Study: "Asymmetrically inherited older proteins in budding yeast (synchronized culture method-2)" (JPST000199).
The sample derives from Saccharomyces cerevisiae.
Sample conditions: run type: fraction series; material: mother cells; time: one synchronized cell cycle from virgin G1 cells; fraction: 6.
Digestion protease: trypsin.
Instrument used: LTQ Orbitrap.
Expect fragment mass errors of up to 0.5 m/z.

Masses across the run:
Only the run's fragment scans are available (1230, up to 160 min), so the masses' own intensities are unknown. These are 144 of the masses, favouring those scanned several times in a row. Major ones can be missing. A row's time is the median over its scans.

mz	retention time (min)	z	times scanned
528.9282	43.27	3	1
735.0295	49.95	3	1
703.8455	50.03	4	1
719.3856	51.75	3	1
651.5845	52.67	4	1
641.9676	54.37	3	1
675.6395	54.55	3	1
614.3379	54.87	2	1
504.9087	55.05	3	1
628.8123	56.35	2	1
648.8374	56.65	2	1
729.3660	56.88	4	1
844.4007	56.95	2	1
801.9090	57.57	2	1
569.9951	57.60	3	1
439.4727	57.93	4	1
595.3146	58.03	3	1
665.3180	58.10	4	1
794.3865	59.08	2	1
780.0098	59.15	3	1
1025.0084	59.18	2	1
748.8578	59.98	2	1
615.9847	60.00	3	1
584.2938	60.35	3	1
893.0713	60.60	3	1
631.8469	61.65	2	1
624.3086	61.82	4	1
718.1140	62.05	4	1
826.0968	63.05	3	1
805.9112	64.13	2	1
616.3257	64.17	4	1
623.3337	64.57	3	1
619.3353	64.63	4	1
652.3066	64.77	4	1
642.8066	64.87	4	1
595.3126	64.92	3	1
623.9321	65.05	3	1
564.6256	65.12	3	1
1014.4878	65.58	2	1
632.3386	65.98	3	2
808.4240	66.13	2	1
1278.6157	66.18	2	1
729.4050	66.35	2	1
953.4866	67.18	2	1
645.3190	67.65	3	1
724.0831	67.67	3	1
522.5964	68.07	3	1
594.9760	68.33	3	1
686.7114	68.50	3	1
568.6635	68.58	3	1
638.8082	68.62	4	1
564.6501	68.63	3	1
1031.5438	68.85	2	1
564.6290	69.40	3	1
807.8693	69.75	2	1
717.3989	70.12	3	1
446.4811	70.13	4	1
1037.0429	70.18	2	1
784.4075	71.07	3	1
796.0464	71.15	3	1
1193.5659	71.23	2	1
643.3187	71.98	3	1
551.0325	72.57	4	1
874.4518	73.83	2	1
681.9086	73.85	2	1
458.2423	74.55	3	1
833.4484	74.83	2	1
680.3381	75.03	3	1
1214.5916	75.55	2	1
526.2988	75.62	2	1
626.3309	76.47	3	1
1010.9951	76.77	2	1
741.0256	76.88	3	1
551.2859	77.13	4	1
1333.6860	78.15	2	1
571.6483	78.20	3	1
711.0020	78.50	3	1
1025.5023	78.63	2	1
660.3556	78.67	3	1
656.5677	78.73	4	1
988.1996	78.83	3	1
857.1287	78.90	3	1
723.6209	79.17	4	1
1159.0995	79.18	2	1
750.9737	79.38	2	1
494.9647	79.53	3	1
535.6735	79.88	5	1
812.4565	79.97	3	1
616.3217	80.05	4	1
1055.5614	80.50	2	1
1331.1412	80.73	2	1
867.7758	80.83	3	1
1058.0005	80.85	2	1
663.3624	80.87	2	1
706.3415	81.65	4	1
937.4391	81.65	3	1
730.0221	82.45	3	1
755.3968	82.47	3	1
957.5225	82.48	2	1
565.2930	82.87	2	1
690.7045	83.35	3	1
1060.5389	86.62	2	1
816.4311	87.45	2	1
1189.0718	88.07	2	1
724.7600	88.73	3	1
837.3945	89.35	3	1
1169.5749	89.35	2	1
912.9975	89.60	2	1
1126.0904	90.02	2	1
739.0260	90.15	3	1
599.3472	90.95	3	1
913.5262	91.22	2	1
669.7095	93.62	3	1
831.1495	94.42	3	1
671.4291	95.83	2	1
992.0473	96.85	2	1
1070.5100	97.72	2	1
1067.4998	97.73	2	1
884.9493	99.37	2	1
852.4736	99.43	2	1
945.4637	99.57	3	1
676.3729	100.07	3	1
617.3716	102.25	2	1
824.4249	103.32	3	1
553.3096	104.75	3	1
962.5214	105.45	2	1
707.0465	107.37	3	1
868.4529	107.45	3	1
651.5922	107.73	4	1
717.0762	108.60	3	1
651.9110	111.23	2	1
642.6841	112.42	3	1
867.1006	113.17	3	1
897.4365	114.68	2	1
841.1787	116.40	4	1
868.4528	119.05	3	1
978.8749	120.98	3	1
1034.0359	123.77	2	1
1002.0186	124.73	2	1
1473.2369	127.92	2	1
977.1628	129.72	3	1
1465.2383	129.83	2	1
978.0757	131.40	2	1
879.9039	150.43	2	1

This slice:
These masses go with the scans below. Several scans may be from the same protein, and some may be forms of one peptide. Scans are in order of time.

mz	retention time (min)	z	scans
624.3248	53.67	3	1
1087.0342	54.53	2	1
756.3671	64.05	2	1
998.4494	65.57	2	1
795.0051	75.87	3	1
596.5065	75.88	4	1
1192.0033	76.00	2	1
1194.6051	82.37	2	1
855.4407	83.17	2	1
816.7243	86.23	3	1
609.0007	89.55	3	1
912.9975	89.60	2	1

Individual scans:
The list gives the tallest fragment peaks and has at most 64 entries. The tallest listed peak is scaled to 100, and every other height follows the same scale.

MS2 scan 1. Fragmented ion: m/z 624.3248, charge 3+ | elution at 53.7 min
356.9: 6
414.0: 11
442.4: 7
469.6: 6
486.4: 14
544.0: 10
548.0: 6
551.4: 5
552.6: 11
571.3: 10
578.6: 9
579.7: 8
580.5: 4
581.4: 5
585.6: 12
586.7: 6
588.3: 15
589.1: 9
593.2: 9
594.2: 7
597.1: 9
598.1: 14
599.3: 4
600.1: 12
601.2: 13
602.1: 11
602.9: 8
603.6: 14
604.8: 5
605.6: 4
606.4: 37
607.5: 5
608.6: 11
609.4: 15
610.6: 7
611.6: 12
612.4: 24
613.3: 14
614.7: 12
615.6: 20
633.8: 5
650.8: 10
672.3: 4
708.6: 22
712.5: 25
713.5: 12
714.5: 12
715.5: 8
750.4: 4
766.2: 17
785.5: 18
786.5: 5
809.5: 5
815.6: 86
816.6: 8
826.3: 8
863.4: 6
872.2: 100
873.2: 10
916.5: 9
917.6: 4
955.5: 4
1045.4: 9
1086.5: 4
Assignment: KIVDDTIMENPEPNKK (prob. 0.99)
Interpreted peaks: {"y7++": 414.0, "y4": 486.4, "y9++": 544.0, "b5": 571.3, "y5": 615.6, "y11++": 650.8, "b6": 672.3, "y12++": 708.6, "y6": 712.5, "y6 isotope": 713.5, "y13++": 766.2, "b7": 785.5, "b7 isotope": 786.5, "y7-NH3": 809.5, "y14++": 815.6, "y15++": 872.2, "b8": 916.5, "b8 isotope": 917.6, "y8": 955.5, "b9": 1045.4, "y9": 1086.5}

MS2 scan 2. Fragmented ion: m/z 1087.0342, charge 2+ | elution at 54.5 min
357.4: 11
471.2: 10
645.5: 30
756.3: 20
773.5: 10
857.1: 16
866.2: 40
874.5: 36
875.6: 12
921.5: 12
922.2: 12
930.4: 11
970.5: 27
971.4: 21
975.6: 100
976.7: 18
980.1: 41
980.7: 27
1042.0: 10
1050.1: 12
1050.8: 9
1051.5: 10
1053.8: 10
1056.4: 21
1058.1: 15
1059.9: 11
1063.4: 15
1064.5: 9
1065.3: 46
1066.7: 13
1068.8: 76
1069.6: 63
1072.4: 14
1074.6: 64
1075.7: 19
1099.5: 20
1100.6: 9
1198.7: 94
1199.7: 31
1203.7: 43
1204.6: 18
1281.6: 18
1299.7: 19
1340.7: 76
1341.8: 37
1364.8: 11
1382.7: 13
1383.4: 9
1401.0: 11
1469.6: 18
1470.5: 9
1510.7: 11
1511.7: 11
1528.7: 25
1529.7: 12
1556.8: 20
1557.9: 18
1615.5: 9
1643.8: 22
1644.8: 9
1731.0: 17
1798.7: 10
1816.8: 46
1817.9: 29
Assignment: TIVESSSEHEVTTQSSNPIK (prob. 0.99)
Interpreted peaks: {"y4": 471.2, "y6": 645.5, "y7": 773.5, "y16-H2O++": 857.1, "y16++": 866.2, "y8": 874.5, "y8 isotope": 875.6, "y17-H2O++": 921.5, "y17++": 930.4, "b9": 970.5, "b9 isotope": 971.4, "y9": 975.6, "y9 isotope": 976.7, "y18++": 980.1, "y10": 1074.6, "y10 isotope": 1075.7, "b10": 1099.5, "b10 isotope": 1100.6, "b11": 1198.7, "b11 isotope": 1199.7, "y11": 1203.7, "y11 isotope": 1204.6, "b12-H2O": 1281.6, "b12": 1299.7, "y12": 1340.7, "y12 isotope": 1341.8, "b13-H2O": 1382.7, "b14-H2O": 1510.7, "b14-NH3": 1511.7, "b14": 1528.7, "b14 isotope": 1529.7, "y14": 1556.8, "y14 isotope": 1557.9, "y15": 1643.8, "y15 isotope": 1644.8, "y16": 1731.0, "b17": 1816.8, "b17 isotope": 1817.9}

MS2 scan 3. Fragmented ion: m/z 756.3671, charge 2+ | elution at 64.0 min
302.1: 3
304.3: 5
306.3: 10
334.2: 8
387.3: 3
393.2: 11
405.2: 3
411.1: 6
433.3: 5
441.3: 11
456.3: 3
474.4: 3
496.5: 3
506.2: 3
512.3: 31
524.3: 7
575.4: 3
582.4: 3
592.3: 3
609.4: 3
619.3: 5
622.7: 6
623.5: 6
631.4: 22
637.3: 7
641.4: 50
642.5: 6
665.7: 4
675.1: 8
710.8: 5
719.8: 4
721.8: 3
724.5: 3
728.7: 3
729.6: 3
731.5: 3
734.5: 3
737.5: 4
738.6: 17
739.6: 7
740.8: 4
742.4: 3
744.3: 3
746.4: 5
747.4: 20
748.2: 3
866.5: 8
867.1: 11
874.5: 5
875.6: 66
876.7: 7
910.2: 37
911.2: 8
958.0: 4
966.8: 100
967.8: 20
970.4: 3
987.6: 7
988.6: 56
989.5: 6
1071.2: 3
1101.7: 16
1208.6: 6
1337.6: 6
Assignment: YSC[Carbamidomethyl]IILDEAHER[Label:13C(6)] (prob. 0.80)
Interpreted peaks: {"b3-H2O": 393.2, "b3": 411.1, "b4-H2O": 506.2, "b4": 524.3, "a5": 609.4, "b5-H2O": 619.3, "y10++": 631.4, "b5": 637.3, "y6-H2O": 744.3, "p-H2O++": 747.4, "y7": 875.6, "y7 isotope": 876.7, "y8": 988.6, "y8 isotope": 989.5, "y9": 1101.7}

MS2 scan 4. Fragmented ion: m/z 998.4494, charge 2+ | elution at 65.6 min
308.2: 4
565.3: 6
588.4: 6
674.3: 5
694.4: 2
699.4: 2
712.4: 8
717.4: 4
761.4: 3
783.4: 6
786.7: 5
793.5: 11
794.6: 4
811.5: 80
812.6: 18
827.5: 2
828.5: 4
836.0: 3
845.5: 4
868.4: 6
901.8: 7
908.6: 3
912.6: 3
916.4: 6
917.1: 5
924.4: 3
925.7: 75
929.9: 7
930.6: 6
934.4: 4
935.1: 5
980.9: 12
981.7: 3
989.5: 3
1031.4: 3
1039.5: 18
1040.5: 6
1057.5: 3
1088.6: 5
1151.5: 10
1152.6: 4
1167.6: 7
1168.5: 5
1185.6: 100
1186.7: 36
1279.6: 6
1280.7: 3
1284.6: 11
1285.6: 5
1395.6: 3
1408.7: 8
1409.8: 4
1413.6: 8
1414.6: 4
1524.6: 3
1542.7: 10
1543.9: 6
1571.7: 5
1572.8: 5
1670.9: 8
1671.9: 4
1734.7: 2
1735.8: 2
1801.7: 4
Assignment: HGMKEEVPGWQEYYDK (prob. 0.99)
Interpreted peaks: {"b3-H2O": 308.2, "b5-H2O": 565.3, "y4": 588.4, "b6-H2O": 694.4, "y5-H2O": 699.4, "b6": 712.4, "y5": 717.4, "a7": 783.4, "b7-H2O": 793.5, "b7-H2O isotope": 794.6, "b7": 811.5, "b7 isotope": 812.6, "y6-H2O": 827.5, "y6-NH3": 828.5, "y13++": 836.0, "y6": 845.5, "b8": 908.6, "b15++": 925.7, "y15++": 929.9, "p-H2O++": 989.5, "y7": 1031.4, "y8": 1088.6, "b10": 1151.5, "b10 isotope": 1152.6, "y9-H2O": 1167.6, "y9": 1185.6, "y9 isotope": 1186.7, "b11": 1279.6, "b11 isotope": 1280.7, "y10": 1284.6, "y10 isotope": 1285.6, "b12": 1408.7, "b12 isotope": 1409.8, "y11": 1413.6, "y11 isotope": 1414.6, "y12-H2O": 1524.6, "y12": 1542.7, "y12 isotope": 1543.9, "b13": 1571.7, "b13 isotope": 1572.8, "y13": 1670.9, "y13 isotope": 1671.9, "b14": 1734.7, "b14 isotope": 1735.8}

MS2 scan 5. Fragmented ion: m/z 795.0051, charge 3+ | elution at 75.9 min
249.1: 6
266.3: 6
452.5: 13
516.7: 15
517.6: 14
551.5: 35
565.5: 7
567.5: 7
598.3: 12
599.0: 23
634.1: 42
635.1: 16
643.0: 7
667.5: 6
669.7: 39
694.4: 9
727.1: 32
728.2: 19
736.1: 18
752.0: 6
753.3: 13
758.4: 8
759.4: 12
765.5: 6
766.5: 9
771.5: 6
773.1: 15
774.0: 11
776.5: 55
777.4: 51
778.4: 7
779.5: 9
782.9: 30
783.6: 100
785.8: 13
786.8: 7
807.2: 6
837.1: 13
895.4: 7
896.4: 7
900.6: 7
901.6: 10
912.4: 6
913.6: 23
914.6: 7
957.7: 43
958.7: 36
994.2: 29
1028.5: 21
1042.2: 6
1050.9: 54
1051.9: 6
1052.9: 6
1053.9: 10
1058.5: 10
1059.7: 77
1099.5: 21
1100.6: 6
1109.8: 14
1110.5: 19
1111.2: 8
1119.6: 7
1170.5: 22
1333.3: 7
Assignment: QHMANEMAHYAADC[Carbamidomethyl]WDGELK[Label:13C(6)] (prob. 0.99)
Interpreted peaks: {"y4": 452.5, "y5": 567.5, "b10-H2O++": 598.3, "b11++": 643.0, "y11++": 667.5, "b6-NH3": 694.4, "b13-H2O++ or y12-H2O++": 727.1, "y12++ or b13++": 736.1, "y6": 753.3, "y13++": 771.5, "y14++": 837.1, "y15++": 901.6, "y7 or b8": 913.6, "y17++": 994.2, "y8": 1028.5, "y18++ or b18++": 1059.7, "y9": 1099.5, "y9 isotope": 1100.6, "y10": 1170.5}

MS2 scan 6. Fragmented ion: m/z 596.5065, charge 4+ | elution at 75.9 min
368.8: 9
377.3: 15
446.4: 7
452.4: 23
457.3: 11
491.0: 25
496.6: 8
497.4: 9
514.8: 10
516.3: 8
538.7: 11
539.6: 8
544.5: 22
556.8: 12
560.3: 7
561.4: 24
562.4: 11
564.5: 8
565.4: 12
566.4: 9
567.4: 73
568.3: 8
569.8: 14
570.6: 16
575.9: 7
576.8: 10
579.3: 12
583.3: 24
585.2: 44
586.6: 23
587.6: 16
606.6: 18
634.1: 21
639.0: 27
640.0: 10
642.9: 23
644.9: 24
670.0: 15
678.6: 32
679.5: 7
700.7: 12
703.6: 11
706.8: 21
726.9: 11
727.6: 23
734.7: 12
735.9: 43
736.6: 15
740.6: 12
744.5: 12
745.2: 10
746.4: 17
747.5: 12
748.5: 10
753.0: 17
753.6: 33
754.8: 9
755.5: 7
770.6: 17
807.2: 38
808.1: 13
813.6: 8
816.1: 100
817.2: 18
The same neutral mass as scan 5, at another charge and at about the same time. The peaks in common include that scan's b11++, y4, y5 and y6.
Assignment: QHMANEMAHYAADC[Carbamidomethyl]WDGELK[Label:13C(6)] (prob. 0.95)
Interpreted peaks: {"y4": 452.4, "y5": 567.4, "y5 isotope": 568.3, "b11++": 642.9, "b12++": 678.6, "y12++ or b13++": 735.9, "y6": 753.6, "y6 isotope": 754.8, "b14++": 816.1}

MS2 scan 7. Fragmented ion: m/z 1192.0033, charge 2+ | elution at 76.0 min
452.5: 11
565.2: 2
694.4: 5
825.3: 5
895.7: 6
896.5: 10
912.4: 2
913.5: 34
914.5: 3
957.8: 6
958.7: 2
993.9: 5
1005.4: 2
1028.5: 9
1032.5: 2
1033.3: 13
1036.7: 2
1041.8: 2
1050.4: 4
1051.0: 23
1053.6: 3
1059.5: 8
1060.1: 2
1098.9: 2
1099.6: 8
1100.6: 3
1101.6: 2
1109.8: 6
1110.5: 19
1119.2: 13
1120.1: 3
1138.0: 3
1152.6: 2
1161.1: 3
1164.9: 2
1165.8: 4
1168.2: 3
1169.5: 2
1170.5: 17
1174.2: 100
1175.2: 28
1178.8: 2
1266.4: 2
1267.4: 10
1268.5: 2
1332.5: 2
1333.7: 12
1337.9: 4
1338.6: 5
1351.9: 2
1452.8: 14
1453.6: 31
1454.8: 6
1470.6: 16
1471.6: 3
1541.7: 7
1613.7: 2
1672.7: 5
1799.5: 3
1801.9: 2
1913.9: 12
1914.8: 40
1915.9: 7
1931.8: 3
The same neutral mass as scan 5, at another charge and at about the same time. Recurring here: scan 5's y4, y8, y9, y10 and y17++.
Assignment: QHMANEMAHYAADC[Carbamidomethyl]WDGELK[Label:13C(6)] (prob. 0.99)
Interpreted peaks: {"y4": 452.5, "b5-NH3": 565.2, "b6-NH3": 694.4, "b7-NH3": 825.3, "b8-NH3 or y7-NH3": 896.5, "y7 or b8": 913.5, "y17++": 993.9, "y8": 1028.5, "b9-H2O": 1032.5, "b9-NH3": 1033.3, "y18++ or b18++": 1059.5, "y9": 1099.6, "y9 isotope": 1100.6, "y19-H2O++": 1119.2, "y10-H2O": 1152.6, "y10": 1170.5, "b11-NH3": 1267.4, "b11-NH3 isotope": 1268.5, "y11": 1333.7, "b12-NH3": 1338.6, "b13-H2O or y12-H2O": 1452.8, "b13-NH3 or y12-NH3": 1453.6, "b13 or y12": 1470.6, "y13": 1541.7, "b14-NH3": 1613.7, "y14": 1672.7, "y15": 1801.9, "b16-H2O": 1913.9, "b16-NH3": 1914.8, "b16": 1931.8}

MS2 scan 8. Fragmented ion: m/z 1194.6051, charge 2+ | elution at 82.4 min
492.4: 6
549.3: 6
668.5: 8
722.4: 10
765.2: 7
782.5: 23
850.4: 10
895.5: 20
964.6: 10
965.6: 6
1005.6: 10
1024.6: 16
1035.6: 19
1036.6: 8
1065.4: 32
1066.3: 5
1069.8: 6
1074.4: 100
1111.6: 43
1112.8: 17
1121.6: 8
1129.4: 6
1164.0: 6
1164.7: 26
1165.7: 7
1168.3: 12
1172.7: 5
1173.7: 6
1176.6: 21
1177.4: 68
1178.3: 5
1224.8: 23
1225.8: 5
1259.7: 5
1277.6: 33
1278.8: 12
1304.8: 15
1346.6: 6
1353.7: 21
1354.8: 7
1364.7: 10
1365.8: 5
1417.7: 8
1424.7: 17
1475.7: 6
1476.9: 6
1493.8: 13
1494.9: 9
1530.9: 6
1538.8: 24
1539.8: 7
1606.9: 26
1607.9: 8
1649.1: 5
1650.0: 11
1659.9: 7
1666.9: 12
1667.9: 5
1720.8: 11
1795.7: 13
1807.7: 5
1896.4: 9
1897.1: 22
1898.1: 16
Assignment: IQHLTEQNAELSEINSSFLSK (prob. 0.99)
Interpreted peaks: {"b4": 492.4, "b6": 722.4, "y7": 782.5, "b7": 850.4, "y8": 895.5, "b8": 964.6, "b8 isotope": 965.6, "y18++": 1005.6, "y9": 1024.6, "b9": 1035.6, "b9 isotope": 1036.6, "y19-H2O++": 1065.4, "y19++": 1074.4, "y10": 1111.6, "b20++": 1121.6, "b10": 1164.7, "b10 isotope": 1165.7, "y11": 1224.8, "y11 isotope": 1225.8, "b11-H2O": 1259.7, "b11": 1277.6, "b11 isotope": 1278.8, "b12-H2O": 1346.6, "y12": 1353.7, "y12 isotope": 1354.8, "b12": 1364.7, "b12 isotope": 1365.8, "y13": 1424.7, "b13-H2O": 1475.7, "b13-NH3": 1476.9, "b13": 1493.8, "b13 isotope": 1494.9, "y14": 1538.8, "y14 isotope": 1539.8, "b14": 1606.9, "b14 isotope": 1607.9, "y15": 1666.9, "y15 isotope": 1667.9, "b15": 1720.8, "y17": 1897.1, "y17 isotope": 1898.1}

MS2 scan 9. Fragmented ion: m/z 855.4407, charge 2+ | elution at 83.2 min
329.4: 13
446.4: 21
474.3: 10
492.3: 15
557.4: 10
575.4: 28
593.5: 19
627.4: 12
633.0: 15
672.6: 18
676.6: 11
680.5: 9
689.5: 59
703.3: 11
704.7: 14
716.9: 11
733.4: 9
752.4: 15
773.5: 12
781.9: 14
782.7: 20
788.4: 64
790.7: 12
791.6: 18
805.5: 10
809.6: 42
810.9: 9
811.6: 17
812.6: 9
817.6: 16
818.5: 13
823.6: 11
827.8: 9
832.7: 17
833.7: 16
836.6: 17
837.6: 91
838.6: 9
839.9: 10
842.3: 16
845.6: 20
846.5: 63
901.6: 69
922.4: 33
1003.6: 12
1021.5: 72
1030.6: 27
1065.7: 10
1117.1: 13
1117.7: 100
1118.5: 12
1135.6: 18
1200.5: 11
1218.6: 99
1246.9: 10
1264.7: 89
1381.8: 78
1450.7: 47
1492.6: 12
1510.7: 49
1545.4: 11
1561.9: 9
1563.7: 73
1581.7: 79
Assignment: KAEYTSELVNEWIK (prob. 0.99)
Interpreted peaks: {"b3": 329.4, "y3": 446.4, "b4-H2O": 474.3, "b4": 492.3, "y4-H2O": 557.4, "y4": 575.4, "b5": 593.5, "b11++": 633.0, "b6": 680.5, "y5": 689.5, "b13++ or y13-H2O++": 782.7, "y6": 788.4, "y13++ or b7-H2O": 791.6, "b7": 809.6, "p-H2O++": 846.5, "y7": 901.6, "b8": 922.4, "b9-H2O": 1003.6, "b9": 1021.5, "y8": 1030.6, "y9": 1117.7, "b10": 1135.6, "y10": 1218.6, "b11": 1264.7, "y11": 1381.8, "b12": 1450.7, "y12": 1510.7, "b13": 1563.7, "y13": 1581.7}

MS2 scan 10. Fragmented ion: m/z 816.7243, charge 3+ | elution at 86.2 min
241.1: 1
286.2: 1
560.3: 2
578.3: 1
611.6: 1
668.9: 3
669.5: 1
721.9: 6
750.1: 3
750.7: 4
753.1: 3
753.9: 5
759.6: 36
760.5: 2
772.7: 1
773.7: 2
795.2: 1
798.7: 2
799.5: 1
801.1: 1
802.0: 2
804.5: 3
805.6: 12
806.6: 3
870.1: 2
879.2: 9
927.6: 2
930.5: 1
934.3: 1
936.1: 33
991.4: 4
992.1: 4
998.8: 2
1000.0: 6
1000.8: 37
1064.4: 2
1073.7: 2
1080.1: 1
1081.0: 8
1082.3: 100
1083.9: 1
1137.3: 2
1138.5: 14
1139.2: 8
Assignment: TAIYENEQYGETLYGVMHAPR[Label:13C(6)] (prob. 0.90)
Interpreted peaks: {"y12++": 668.9, "y18+++": 721.9, "y13++": 750.7, "y19+++": 759.6, "b7-NH3": 804.5, "y14-H2O++": 805.6, "y15++": 879.2, "y16++": 936.1, "y17-H2O++": 991.4, "y17++": 1000.8, "y18++": 1082.3, "y19++": 1138.5}

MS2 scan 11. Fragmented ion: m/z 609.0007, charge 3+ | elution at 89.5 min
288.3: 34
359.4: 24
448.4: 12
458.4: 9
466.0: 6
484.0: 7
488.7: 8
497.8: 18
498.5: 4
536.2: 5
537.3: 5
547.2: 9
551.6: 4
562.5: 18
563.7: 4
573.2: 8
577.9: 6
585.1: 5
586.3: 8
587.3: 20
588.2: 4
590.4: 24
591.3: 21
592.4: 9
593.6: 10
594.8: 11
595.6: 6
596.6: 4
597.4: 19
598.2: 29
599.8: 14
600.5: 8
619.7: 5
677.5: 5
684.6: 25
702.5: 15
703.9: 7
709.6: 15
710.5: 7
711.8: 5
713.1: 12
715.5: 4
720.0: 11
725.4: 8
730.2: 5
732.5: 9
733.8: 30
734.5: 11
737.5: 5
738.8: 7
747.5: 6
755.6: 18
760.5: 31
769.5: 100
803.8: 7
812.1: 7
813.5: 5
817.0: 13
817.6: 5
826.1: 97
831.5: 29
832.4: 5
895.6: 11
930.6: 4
Assignment: GHTIPIIYVEDEVAIR (prob. 0.99)
Interpreted peaks: {"y2": 288.3, "y3": 359.4, "b8++": 448.4, "y4": 458.4, "y8++": 466.0, "b9++": 497.8, "y9++": 547.2, "b10++": 562.5, "y5": 587.3, "y5 isotope": 588.2, "b12++": 684.6, "y6": 702.5, "b7": 732.5, "b13++": 733.8, "b14-H2O++": 760.5, "b14++": 769.5, "y7-H2O": 813.5, "b15-H2O++": 817.0, "b15++": 826.1, "y7": 831.5, "y7 isotope": 832.4, "b8": 895.6, "y8": 930.6}

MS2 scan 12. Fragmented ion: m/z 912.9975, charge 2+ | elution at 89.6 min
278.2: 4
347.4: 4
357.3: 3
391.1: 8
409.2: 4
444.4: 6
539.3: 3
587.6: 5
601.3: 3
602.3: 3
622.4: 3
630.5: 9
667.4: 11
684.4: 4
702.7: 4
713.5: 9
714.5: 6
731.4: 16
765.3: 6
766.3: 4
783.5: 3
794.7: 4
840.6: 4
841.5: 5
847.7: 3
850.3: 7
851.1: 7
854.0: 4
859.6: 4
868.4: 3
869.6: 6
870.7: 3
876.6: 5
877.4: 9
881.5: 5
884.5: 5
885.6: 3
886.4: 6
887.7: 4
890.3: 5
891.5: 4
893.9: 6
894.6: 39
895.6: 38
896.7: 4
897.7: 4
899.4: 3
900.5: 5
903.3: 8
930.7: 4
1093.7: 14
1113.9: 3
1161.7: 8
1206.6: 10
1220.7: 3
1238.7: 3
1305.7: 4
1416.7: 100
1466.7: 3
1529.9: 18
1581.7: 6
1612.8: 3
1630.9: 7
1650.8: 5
Assignment: GHTIPIIYVEDEVAIR (prob. 0.99)
Interpreted peaks: {"b3-H2O": 278.2, "b4-H2O": 391.1, "b4": 409.2, "y5": 587.6, "b6-H2O": 601.3, "b8-H2O": 877.4, "y15++": 884.5, "y8": 930.7, "y9": 1093.7, "y10": 1206.6, "b11-H2O": 1220.7, "b11": 1238.7, "y12": 1416.7, "b13": 1466.7, "y13": 1529.9, "y14-H2O": 1612.8, "y14": 1630.9, "b15": 1650.8}

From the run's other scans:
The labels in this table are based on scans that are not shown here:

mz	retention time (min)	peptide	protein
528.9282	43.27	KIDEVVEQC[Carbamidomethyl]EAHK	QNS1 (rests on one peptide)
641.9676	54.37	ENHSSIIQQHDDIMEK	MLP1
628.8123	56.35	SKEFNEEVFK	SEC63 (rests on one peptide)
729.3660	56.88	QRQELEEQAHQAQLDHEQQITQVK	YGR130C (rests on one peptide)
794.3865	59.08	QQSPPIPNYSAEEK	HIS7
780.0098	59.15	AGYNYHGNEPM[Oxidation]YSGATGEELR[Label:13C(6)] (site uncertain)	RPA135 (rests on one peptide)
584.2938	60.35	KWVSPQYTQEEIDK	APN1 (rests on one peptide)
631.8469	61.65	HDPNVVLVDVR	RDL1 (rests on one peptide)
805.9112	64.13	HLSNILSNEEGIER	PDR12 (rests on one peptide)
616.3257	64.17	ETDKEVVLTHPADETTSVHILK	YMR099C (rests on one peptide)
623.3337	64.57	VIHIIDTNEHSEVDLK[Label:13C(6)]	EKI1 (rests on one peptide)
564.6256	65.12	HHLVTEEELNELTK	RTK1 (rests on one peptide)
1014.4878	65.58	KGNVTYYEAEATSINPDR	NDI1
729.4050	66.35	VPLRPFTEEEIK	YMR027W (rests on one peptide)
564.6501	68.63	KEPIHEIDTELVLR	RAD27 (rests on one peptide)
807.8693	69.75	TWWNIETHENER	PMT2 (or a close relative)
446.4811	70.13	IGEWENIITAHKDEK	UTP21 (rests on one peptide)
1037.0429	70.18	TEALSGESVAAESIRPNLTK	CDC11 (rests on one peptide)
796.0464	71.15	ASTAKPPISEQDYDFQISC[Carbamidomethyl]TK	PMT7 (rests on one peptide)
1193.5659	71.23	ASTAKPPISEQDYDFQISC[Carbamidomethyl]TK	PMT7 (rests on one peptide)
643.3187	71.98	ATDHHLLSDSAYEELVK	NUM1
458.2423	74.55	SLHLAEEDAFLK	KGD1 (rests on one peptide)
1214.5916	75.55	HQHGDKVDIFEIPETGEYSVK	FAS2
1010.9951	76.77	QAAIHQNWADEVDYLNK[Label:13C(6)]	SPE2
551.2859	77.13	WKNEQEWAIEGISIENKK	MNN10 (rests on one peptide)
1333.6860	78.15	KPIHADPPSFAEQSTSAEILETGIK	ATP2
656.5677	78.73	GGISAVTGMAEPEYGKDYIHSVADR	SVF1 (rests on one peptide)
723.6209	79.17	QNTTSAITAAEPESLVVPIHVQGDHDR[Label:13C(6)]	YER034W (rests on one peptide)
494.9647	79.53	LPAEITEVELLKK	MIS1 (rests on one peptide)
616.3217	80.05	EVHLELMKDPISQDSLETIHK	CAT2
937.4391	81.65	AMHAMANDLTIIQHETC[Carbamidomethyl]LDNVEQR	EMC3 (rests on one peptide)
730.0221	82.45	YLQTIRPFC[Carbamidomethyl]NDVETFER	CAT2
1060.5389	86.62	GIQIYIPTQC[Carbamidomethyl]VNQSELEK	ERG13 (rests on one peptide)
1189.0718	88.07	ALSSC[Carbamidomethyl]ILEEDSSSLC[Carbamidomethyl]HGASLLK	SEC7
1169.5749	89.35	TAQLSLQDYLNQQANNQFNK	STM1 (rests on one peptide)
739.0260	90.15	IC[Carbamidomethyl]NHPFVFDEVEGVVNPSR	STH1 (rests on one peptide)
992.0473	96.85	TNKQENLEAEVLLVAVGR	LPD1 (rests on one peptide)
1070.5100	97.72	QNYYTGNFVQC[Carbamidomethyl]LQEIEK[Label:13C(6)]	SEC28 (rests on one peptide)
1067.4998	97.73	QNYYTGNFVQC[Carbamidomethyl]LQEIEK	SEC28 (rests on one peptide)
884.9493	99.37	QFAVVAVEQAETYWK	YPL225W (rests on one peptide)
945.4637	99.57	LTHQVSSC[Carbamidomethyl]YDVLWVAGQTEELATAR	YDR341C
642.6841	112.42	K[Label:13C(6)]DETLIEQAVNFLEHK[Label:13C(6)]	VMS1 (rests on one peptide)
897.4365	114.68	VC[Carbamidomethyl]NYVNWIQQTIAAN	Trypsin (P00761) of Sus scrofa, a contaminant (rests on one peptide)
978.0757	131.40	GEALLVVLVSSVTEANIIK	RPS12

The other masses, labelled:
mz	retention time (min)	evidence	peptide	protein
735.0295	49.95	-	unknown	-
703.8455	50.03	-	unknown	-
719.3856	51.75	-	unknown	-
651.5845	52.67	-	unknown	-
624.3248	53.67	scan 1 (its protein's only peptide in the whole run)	KIVDDTIMENPEPNKK	IRR1 (rests on one peptide)
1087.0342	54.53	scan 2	TIVESSSEHEVTTQSSNPIK	GAA1
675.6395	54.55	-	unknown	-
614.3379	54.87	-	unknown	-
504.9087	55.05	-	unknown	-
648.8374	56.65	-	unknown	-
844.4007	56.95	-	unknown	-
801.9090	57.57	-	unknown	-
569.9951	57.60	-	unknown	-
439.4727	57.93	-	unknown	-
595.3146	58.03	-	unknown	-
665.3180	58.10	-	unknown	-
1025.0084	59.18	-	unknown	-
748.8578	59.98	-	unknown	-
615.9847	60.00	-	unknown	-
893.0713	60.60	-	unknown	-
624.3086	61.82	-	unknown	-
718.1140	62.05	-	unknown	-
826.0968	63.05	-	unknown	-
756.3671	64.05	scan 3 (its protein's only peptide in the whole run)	YSC[Carbamidomethyl]IILDEAHER[Label:13C(6)] (uncertain)	PRP43, if the peptide is right (rests on one peptide)
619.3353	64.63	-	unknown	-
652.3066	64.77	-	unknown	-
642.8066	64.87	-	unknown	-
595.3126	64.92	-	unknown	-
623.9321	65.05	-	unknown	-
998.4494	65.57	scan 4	HGMKEEVPGWQEYYDK	EFT1
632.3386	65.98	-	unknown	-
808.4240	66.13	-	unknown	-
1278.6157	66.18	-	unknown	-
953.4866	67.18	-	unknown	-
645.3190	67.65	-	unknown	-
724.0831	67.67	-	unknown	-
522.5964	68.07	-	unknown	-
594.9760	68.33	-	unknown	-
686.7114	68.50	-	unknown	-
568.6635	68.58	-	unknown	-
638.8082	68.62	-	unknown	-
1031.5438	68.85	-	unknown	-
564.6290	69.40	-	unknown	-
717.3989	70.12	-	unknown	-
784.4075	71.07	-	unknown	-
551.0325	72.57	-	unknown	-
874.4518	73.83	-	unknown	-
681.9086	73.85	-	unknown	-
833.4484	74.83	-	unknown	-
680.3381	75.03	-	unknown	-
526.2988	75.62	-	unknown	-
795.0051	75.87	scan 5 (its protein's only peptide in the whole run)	QHMANEMAHYAADC[Carbamidomethyl]WDGELK[Label:13C(6)]	GRS1 (rests on one peptide)
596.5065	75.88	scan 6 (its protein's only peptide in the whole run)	QHMANEMAHYAADC[Carbamidomethyl]WDGELK[Label:13C(6)]	GRS1 (rests on one peptide)
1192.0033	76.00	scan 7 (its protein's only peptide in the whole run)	QHMANEMAHYAADC[Carbamidomethyl]WDGELK[Label:13C(6)]	GRS1 (rests on one peptide)
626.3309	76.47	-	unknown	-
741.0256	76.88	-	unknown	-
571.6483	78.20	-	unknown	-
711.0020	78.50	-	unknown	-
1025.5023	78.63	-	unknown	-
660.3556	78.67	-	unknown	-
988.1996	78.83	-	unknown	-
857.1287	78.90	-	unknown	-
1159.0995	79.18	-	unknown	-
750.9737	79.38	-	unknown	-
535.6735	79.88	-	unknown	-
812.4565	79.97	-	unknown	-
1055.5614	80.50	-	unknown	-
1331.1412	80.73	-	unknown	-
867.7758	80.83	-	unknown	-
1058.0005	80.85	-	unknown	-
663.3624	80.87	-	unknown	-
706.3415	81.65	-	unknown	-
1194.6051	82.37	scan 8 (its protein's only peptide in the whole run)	IQHLTEQNAELSEINSSFLSK	BRE1 (rests on one peptide)
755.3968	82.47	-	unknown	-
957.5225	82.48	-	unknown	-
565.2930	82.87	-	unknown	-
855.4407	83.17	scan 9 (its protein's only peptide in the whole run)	KAEYTSELVNEWIK	RQC2 (rests on one peptide)
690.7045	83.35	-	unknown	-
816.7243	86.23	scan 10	TAIYENEQYGETLYGVMHAPR[Label:13C(6)]	GAA1
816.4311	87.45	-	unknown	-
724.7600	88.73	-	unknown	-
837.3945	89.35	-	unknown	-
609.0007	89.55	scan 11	GHTIPIIYVEDEVAIR	SPT6
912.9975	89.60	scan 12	GHTIPIIYVEDEVAIR	SPT6
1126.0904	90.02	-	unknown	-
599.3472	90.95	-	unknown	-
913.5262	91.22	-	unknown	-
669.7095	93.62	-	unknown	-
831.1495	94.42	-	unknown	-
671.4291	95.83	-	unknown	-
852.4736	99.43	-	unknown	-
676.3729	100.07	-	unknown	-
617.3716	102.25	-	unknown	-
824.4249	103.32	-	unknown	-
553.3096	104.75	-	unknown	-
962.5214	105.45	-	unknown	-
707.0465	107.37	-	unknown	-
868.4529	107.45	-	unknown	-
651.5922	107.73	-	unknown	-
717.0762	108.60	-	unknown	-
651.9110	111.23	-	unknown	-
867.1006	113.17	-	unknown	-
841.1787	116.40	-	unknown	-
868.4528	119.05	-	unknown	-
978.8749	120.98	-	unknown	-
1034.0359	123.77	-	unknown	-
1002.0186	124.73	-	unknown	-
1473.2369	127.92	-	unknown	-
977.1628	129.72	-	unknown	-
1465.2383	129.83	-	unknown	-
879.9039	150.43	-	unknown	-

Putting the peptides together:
- Scans 2 and 10: 2 peptides of GPI transamidase component GAA1 (GAA1, P39012). These scans cover residues 108-128 and 487-506 of its 614 residues.